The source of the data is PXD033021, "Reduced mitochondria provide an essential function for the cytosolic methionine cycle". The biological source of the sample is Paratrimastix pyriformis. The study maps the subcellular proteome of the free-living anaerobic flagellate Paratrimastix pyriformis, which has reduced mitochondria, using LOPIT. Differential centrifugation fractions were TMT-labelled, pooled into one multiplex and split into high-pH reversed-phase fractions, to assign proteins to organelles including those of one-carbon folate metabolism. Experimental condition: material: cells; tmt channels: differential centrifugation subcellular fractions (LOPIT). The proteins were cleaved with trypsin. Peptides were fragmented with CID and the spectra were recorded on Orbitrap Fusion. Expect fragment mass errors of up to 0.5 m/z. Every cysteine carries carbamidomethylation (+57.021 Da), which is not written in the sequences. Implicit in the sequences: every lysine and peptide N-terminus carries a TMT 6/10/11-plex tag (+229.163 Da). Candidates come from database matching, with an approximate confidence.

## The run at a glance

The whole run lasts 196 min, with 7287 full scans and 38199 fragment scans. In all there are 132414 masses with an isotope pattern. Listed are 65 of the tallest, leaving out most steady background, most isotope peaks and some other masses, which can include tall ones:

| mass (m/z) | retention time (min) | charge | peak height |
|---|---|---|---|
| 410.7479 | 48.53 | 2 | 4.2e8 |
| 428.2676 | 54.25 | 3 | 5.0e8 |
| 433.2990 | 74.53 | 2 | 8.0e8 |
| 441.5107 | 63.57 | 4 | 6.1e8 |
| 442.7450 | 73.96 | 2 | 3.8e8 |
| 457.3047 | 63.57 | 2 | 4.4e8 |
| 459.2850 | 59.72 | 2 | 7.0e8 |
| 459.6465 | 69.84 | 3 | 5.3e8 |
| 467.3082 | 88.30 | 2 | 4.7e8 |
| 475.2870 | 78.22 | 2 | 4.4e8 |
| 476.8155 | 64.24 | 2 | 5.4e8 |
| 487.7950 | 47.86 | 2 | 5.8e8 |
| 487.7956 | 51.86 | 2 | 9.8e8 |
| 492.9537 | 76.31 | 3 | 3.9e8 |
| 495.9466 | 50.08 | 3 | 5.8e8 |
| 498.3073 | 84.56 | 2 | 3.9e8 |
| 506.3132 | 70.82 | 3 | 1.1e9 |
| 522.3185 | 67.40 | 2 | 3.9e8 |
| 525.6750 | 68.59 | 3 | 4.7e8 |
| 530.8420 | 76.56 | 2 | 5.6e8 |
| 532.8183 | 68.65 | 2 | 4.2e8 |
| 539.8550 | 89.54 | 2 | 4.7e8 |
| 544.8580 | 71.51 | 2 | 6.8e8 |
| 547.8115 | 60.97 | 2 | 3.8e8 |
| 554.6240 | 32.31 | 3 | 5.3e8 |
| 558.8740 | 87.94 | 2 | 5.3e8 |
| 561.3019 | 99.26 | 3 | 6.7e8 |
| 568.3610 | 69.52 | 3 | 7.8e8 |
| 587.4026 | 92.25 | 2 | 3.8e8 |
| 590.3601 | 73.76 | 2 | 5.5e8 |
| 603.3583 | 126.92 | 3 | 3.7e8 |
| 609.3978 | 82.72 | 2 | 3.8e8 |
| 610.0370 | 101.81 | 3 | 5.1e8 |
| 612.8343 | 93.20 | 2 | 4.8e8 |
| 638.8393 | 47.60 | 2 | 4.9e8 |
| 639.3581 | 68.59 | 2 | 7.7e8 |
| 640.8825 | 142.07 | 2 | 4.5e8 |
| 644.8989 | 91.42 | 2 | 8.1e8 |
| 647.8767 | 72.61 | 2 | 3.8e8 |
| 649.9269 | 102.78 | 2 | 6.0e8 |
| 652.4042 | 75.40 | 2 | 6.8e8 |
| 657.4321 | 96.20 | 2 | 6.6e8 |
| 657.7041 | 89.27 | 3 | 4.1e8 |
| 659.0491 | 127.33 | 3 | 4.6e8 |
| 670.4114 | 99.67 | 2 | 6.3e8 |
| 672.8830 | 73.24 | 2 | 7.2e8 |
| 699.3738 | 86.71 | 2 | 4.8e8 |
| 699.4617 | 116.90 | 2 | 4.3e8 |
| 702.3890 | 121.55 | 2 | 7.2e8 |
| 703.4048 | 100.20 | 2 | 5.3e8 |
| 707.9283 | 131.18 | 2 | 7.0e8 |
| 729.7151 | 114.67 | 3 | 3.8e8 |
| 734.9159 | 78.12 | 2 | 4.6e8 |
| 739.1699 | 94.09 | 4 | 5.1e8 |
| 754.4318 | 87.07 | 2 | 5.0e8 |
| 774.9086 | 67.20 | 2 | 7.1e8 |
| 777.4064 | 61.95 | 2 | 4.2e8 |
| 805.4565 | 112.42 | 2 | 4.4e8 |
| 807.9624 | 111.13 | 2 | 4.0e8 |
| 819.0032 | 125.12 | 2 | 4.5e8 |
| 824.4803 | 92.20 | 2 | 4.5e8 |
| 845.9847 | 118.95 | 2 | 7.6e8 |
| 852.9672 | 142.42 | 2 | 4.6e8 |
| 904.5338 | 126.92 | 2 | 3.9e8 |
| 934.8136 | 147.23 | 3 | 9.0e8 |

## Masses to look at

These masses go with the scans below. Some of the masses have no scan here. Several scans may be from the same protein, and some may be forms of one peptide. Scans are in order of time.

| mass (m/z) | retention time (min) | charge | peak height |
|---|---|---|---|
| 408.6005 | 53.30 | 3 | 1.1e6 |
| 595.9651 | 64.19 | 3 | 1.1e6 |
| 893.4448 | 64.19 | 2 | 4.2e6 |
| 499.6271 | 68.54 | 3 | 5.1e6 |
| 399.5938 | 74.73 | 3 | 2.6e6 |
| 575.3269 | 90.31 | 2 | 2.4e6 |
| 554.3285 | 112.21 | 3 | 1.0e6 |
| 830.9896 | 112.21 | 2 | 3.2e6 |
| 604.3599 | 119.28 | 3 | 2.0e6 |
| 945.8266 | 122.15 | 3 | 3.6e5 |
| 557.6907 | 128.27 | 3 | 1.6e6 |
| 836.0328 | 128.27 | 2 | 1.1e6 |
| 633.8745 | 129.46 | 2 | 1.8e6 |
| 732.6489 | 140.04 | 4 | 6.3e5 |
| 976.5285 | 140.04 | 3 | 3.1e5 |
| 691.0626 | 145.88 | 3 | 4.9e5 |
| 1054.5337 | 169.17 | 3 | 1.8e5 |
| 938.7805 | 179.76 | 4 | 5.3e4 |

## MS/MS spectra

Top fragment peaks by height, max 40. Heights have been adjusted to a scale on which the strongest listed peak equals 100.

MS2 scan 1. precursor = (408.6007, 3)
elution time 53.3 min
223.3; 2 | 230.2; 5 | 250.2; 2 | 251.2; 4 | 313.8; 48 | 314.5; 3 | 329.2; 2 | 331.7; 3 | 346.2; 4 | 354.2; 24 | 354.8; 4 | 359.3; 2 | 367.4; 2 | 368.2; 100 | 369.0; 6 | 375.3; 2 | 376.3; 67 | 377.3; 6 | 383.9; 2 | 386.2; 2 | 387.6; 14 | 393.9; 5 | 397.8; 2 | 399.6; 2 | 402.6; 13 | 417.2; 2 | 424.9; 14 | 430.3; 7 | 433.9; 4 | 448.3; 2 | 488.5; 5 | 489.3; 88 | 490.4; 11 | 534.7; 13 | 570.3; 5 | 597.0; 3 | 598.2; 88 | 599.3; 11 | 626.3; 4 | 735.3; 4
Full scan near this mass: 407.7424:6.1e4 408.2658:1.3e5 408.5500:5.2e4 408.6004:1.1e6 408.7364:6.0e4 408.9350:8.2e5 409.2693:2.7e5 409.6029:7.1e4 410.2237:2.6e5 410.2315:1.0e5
Fragment annotation: y1 376.3; y2 489.3; y3 626.3; y3++ 313.8; y5++ 397.8; b1 329.2; b2 430.3; b4 598.2; b5 735.3; b5++ 368.2; b6++ 424.9; prec-H2O+++ 402.6; y1 M+1 377.3; y2 M+1 490.4; b4 M+1 599.3
Suggested sequence: VTPAHLK
Assignment confidence: very high
Protein: E3 ubiquitin-protein ligase (PAPYR_5673, A0ABQ8UGX6)

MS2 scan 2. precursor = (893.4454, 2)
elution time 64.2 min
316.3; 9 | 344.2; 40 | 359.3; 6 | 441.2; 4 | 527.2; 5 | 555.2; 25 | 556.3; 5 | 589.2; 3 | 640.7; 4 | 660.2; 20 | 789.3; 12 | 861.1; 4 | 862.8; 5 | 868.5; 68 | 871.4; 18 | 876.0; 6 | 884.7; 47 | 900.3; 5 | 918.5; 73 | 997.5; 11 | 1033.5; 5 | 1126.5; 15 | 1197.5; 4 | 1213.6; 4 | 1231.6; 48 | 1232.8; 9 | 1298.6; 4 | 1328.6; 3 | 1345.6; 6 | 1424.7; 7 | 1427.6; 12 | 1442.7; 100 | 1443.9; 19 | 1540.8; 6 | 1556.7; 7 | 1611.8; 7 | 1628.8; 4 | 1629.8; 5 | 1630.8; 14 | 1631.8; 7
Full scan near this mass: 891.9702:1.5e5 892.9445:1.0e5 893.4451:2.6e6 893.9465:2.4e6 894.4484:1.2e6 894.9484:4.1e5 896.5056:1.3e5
Fragment annotation: y3 359.3; y5 589.2; y6 660.2; y7 789.3; y8 918.5; y9 1033.5; y11 1231.6; y12 1345.6; y13 1442.7; b1 344.2; b2 441.2; b3 555.2; b6 868.5; b7 997.5; b8 1126.5; b9 1197.5; b10 1298.6; b11 1427.6; b12 1540.8; b13 1611.8; y8-H2O 900.3; y11-H2O 1213.6; y12-NH3 1328.6; y13-H2O 1424.7; a1 316.3; a3 527.2; prec-H2O++ 884.7; b3 M+1 556.3; y11 M+1 1232.8
Suggested sequence: NPNPTDEEATEIAR
Assignment confidence: very high
Protein: E3 ubiquitin-protein ligase (PAPYR_5673, A0ABQ8UGX6)

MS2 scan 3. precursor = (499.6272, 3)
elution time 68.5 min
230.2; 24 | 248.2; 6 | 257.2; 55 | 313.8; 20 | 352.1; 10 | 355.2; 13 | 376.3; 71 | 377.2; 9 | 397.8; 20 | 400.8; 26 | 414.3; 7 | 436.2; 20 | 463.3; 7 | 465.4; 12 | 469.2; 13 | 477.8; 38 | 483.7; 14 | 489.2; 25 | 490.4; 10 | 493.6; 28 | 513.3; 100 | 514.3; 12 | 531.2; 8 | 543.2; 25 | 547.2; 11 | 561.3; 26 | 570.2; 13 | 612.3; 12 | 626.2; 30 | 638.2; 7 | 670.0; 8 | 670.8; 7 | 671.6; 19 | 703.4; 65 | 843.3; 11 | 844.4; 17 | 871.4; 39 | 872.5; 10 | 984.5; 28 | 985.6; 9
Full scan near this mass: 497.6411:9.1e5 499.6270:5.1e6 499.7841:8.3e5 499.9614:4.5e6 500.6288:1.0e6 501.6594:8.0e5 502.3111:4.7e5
Fragment annotation: y1 376.3; y2 513.3; y2++ 257.2; y3 626.2; y3++ 313.8; y5++ 397.8; y6++ 477.8; b2 414.3; b3 543.2; b4 703.4; b4++ 352.1; b5++ 400.8; b6 871.4; b6++ 436.2; b7 984.5; b8++ 561.3; prec-H2O+++ 493.6; y1 M+1 377.2; y2 M+1 514.3; b6 M+1 872.5; b7 M+1 985.6
Suggested sequence: LAECPALHK
Assignment confidence: very high
Protein: E3 ubiquitin-protein ligase (PAPYR_5673, A0ABQ8UGX6)

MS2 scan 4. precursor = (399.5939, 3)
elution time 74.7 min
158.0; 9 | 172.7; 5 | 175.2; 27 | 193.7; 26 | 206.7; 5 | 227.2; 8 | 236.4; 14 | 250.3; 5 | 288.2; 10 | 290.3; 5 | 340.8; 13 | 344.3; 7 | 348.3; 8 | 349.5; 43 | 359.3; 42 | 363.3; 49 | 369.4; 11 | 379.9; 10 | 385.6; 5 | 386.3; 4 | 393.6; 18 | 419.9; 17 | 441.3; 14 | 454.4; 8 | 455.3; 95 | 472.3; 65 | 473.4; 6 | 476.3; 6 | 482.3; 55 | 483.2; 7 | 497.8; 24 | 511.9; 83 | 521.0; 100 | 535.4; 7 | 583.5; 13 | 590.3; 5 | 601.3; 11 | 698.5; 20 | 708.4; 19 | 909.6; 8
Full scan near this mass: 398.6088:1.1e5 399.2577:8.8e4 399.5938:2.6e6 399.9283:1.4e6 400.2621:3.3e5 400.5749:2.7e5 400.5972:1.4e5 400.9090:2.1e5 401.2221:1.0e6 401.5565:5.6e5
Fragment annotation: y1 175.2; y2 288.2; y3 359.3; y4 472.3; y5 601.3; y6 698.5; y6++ 349.5; b1 386.3; b1++ 193.7; b2++ 250.3; b4++ 363.3; b5++ 419.9; b6 909.6; b6++ 455.3; b7++ 511.9; y6-H2O++ 340.8; prec-H2O+++ 393.6; y4 M+1 473.4
Suggested sequence: RLPELALR
Assignment confidence: very high
Protein: E3 ubiquitin-protein ligase (PAPYR_5673, A0ABQ8UGX6)

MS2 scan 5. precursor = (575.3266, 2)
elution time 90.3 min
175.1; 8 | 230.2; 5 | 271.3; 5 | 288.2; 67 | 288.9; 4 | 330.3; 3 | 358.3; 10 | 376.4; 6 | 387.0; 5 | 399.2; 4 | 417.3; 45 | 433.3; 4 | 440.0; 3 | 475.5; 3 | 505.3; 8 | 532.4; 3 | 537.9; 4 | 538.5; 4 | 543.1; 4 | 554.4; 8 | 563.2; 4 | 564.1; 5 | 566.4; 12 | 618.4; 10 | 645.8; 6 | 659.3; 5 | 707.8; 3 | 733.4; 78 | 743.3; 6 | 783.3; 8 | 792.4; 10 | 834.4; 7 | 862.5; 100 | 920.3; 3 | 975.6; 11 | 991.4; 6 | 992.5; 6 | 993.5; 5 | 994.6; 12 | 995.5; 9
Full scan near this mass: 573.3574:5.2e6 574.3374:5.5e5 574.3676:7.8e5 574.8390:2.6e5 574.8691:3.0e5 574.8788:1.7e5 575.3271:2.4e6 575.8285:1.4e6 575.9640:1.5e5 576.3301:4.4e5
Fragment annotation: y1 175.1; y2 288.2; y3 417.3; y4 532.4; y6 792.4; b1 358.3; b2 505.3; b3 618.4; b4 733.4; b5 862.5; b6 975.6; y2-NH3 271.3; y3-H2O 399.2; a1 330.3; prec-H2O++ 566.4
Suggested sequence: QFLDEIR
Assignment confidence: very high
Protein: E3 ubiquitin-protein ligase (PAPYR_5673, A0ABQ8UGX6)

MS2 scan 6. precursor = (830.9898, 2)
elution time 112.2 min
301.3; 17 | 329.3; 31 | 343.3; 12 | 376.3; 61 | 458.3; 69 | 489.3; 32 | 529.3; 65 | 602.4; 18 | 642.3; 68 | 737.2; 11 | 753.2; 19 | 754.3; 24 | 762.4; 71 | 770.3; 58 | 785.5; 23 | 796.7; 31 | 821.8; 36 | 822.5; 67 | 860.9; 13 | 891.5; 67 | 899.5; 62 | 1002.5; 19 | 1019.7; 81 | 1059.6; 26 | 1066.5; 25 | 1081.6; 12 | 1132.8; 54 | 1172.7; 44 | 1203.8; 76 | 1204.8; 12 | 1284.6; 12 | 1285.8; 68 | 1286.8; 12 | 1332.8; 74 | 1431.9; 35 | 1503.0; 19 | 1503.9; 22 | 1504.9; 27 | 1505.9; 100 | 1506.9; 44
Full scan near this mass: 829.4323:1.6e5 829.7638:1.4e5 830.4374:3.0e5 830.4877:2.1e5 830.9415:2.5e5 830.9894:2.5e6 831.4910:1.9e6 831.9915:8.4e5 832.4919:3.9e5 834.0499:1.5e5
Fragment annotation: y1 376.3; y2 489.3; y3 602.4; y4 762.4; y5 891.5; y6 1019.7; y7 1132.8; y8 1203.8; y9 1332.8; b1 329.3; b2 458.3; b3 529.3; b4 642.3; b6 899.5; b7 1059.6; b8 1172.7; b9 1285.8; y6-NH3 1002.5; a1 301.3; prec-H2O++ 822.5; y8 M+1 1204.8; b9 M+1 1286.8
Suggested sequence: VEALQECLLK
Assignment confidence: very high
Protein: E3 ubiquitin-protein ligase (PAPYR_5673, A0ABQ8UGX6)

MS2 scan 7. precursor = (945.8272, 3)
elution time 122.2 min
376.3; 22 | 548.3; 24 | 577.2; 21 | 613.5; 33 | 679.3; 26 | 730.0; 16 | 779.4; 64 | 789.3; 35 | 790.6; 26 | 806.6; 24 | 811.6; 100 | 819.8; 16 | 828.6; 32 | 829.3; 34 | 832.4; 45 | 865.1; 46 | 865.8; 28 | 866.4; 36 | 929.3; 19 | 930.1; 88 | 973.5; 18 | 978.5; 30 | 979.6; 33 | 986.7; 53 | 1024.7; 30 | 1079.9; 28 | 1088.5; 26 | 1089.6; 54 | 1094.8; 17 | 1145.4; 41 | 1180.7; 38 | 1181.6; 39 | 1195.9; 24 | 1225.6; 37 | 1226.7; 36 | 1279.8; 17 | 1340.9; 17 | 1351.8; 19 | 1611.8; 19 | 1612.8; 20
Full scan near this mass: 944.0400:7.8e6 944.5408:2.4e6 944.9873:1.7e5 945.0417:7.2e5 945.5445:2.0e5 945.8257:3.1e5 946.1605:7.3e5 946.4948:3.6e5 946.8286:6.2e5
Fragment annotation: y1 376.3; y3 548.3; y4 679.3; y7 978.5; y9 1180.7; y10 1279.8; b3 577.2; b5 789.3; b7 973.5; b8 1088.5; b9 1225.6; b9++ 613.5; b13++ 828.6; b15++ 929.3; y16-H2O++ 979.6; a6 832.4; b13-H2O++ or b13-NH3++ 819.8
Suggested sequence: ALYPDAIDHPYAVSDLGEMTAK
Assignment confidence: very high
Protein: E3 ubiquitin-protein ligase (PAPYR_5673, A0ABQ8UGX6)

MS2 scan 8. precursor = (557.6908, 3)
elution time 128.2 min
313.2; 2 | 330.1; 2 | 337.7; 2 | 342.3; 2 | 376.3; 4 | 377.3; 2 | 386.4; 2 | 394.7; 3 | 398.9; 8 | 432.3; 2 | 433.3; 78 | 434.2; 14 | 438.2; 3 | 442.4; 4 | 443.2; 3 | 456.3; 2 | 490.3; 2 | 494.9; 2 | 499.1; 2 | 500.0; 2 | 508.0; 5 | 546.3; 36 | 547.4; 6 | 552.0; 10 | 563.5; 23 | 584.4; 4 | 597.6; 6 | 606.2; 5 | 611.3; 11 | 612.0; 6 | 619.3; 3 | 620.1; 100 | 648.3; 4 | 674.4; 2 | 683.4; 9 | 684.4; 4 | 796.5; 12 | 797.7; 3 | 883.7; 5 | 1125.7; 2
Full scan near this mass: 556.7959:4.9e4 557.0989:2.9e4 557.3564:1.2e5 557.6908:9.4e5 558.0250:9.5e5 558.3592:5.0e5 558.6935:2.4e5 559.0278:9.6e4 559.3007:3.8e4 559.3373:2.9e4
Fragment annotation: y1 376.3; y2 433.3; y3 546.3; y4 674.4; y5++ 394.7; y6++ 438.2; b2 456.3; b3 584.4; b4 683.4; b5 796.5; b5++ 398.9; b6 883.7; b6++ 442.4; b8 1125.7; b8++ 563.5; b9++ 620.1; b10++ 648.3; b7-H2O++ 490.3; b9-H2O++ or b9-NH3++ 611.3; prec-H2O+++ 552.0; y2 M+1 434.2; y3 M+1 547.4; b4 M+1 684.4; b5 M+1 797.7
Suggested sequence: ILQVLSNQIGK
Assignment confidence: very high
Protein: E3 ubiquitin-protein ligase (PAPYR_5673, A0ABQ8UGX6)

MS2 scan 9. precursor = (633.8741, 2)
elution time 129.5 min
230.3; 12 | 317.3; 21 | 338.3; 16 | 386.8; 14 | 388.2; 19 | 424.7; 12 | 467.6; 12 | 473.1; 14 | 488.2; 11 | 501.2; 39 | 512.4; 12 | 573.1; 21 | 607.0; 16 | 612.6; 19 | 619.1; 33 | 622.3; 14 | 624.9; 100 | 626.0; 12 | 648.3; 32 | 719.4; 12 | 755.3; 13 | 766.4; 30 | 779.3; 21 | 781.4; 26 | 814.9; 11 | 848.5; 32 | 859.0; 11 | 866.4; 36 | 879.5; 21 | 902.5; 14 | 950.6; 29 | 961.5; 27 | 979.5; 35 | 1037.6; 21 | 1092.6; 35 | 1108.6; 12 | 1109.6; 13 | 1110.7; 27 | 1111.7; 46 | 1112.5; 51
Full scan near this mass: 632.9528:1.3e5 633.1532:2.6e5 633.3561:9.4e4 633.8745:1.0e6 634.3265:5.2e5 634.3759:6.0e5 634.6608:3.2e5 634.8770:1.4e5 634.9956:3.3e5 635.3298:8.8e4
Fragment annotation: y4 488.2; y5 619.1; y6 766.4; y7 879.5; y8 950.6; b1 317.3; b2 388.2; b3 501.2; b4 648.3; b5 779.3; b6 866.4; b7 979.5; b8 1092.6; b6-H2O 848.5; b7-H2O 961.5; a3 473.1; prec-H2O++ 624.9
Suggested sequence: SAIFMSLLR
Assignment confidence: very high
Protein: E3 ubiquitin-protein ligase (PAPYR_5673, A0ABQ8UGX6)

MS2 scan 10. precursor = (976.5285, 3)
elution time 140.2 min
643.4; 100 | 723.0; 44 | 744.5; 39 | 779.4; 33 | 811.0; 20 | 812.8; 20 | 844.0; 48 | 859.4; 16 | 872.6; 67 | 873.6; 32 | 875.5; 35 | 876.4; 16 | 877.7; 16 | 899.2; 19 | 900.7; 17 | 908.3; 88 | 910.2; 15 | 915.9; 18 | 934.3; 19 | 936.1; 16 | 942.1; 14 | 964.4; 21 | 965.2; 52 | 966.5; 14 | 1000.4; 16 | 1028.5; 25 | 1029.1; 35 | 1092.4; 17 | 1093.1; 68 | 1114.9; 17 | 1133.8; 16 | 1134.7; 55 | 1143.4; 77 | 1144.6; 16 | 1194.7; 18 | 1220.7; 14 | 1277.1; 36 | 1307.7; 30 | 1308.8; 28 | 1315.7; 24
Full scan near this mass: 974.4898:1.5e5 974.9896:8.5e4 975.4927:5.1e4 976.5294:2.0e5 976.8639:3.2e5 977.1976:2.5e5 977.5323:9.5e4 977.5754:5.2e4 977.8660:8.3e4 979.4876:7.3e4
Fragment annotation: y4 643.4; y5 744.5; y6 872.6; y13++ 811.0; b9 1194.7; b10 1307.7; b11++ 723.0; b12++ 779.4; b13++ 844.0; b15++ 908.3; b16++ 964.4; b17++ 1028.5; b18++ 1092.4; b19++ 1143.4; b22++ 1277.1; b15-H2O++ 899.2; y6 M+1 873.6; b10 M+1 1308.8
Suggested sequence: TAEACGDFLLHLEGALQQTPGIK
Assignment confidence: very high
Protein: E3 ubiquitin-protein ligase (PAPYR_5673, A0ABQ8UGX6)

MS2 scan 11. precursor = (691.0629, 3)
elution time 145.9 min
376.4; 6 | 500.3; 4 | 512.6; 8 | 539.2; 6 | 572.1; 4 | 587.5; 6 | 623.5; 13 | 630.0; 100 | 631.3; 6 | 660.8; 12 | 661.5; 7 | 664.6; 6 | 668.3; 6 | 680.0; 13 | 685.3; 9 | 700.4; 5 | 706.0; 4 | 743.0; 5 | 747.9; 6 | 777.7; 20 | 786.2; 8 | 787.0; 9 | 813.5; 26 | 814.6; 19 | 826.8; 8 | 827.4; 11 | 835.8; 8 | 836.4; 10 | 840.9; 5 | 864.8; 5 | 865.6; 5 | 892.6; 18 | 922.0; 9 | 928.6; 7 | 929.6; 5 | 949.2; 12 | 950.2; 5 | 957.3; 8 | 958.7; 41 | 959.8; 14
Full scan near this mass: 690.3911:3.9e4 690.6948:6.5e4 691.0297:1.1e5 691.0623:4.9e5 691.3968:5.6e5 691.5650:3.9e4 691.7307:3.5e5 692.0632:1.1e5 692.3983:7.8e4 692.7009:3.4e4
Fragment annotation: y4 500.3; y5 587.5; y6 700.4; y8 928.6; b11++ 743.0; b14++ 892.6; b15++ 949.2; y11++ or b9++ 630.0; y7 or b5 813.5; y14++ or b13++ 836.4; prec-H2O+++ 685.3
Suggested sequence: LGRPCCGLDLLSVLLR
Assignment confidence: very high
Protein: E3 ubiquitin-protein ligase (PAPYR_5673, A0ABQ8UGX6)

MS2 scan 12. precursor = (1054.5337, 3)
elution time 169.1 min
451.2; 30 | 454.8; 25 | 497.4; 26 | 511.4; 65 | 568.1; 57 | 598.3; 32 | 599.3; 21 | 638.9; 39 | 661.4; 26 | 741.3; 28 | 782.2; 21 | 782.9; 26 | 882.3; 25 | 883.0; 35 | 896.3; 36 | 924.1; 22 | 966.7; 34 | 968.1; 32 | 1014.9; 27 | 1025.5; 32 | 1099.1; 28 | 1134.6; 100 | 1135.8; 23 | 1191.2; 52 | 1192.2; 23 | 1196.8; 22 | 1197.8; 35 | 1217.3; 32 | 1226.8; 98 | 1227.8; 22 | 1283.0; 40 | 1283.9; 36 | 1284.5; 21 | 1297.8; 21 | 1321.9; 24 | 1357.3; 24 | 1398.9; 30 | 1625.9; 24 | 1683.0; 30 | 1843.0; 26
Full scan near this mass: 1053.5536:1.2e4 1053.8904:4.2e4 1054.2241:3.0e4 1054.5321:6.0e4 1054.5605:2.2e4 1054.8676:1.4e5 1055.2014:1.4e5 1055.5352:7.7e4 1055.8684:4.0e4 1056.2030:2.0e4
Fragment annotation: y3 451.2; y4 598.3; y6 782.2; y8 966.7; y10 1196.8; y11 1297.8; y12 1398.9; y17++ 1014.9; b6++ 454.8; b7++ 511.4; b8++ 568.1; b10++ 741.3; b13++ 882.3; b21++ 1283.0; b14-H2O++ 924.1; b20-H2O++ 1217.3
Suggested sequence: LPEHSDLLWCGPETTTEALALFFER
Assignment confidence: high
Protein: E3 ubiquitin-protein ligase (PAPYR_5673, A0ABQ8UGX6)

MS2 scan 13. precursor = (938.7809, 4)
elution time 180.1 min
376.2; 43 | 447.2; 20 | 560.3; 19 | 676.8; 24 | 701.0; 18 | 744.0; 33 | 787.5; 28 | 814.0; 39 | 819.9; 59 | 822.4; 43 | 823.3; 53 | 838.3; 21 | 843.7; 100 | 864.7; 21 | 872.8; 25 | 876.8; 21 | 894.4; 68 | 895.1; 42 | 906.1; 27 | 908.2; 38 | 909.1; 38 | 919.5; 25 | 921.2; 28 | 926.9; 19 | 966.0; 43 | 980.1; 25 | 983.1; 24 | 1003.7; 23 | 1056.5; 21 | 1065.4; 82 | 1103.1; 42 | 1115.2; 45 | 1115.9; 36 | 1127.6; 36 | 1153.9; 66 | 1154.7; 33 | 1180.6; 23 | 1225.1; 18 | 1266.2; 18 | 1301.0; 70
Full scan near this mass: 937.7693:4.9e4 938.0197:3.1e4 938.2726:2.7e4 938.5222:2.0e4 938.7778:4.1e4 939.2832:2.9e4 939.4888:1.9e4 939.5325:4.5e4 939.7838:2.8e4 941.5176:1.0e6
Fragment annotation: y1 376.2; y2 447.2; y3 560.3; y8 1056.5; y9 1153.9; b13++ 822.4; b19++ 1115.2
Suggested sequence: FLADASNPDRDIVSQVSALEVAAPQALALLAK
Assignment confidence: high
Protein: E3 ubiquitin-protein ligase (PAPYR_5673, A0ABQ8UGX6)

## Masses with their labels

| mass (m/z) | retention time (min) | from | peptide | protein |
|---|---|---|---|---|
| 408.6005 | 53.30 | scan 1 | VTPAHLK | E3 ubiquitin-protein ligase (A0ABQ8UGX6) |
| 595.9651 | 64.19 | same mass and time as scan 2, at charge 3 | NPNPTDEEATEIAR | E3 ubiquitin-protein ligase (A0ABQ8UGX6) |
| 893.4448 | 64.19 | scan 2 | NPNPTDEEATEIAR | E3 ubiquitin-protein ligase (A0ABQ8UGX6) |
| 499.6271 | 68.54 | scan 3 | LAECPALHK | E3 ubiquitin-protein ligase (A0ABQ8UGX6) |
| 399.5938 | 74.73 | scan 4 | RLPELALR | E3 ubiquitin-protein ligase (A0ABQ8UGX6) |
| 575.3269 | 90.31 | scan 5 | QFLDEIR | E3 ubiquitin-protein ligase (A0ABQ8UGX6) |
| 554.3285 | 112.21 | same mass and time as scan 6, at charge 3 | VEALQECLLK | E3 ubiquitin-protein ligase (A0ABQ8UGX6) |
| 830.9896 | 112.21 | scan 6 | VEALQECLLK | E3 ubiquitin-protein ligase (A0ABQ8UGX6) |
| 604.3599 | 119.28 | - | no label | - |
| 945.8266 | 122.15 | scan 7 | ALYPDAIDHPYAVSDLGEMTAK | E3 ubiquitin-protein ligase (A0ABQ8UGX6) |
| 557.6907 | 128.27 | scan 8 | ILQVLSNQIGK | E3 ubiquitin-protein ligase (A0ABQ8UGX6) |
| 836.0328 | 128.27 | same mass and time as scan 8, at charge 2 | ILQVLSNQIGK | E3 ubiquitin-protein ligase (A0ABQ8UGX6) |
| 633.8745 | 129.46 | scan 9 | SAIFMSLLR | E3 ubiquitin-protein ligase (A0ABQ8UGX6) |
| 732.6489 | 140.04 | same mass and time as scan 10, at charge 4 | TAEACGDFLLHLEGALQQTPGIK | E3 ubiquitin-protein ligase (A0ABQ8UGX6) |
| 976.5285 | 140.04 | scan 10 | TAEACGDFLLHLEGALQQTPGIK | E3 ubiquitin-protein ligase (A0ABQ8UGX6) |
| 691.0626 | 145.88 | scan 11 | LGRPCCGLDLLSVLLR | E3 ubiquitin-protein ligase (A0ABQ8UGX6) |
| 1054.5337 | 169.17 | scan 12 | LPEHSDLLWCGPETTTEALALFFER | E3 ubiquitin-protein ligase (A0ABQ8UGX6) |
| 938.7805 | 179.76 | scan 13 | FLADASNPDRDIVSQVSALEVAAPQALALLAK | E3 ubiquitin-protein ligase (A0ABQ8UGX6) |

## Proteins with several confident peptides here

- Scans 1, 2, 3, 4, 5, 6, 7, 8, 9, 10, 11, 12 and 13: 13 peptides of E3 ubiquitin-protein ligase (PAPYR_5673, A0ABQ8UGX6). These scans cover residues 96-106, 331-338, 344-350, 445-454, 838-846, 851-872, 1012-1020, 1390-1412, 1450-1465, 1471-1495, 1769-1800, 1862-1868 and 1907-1920 of its 5991 residues.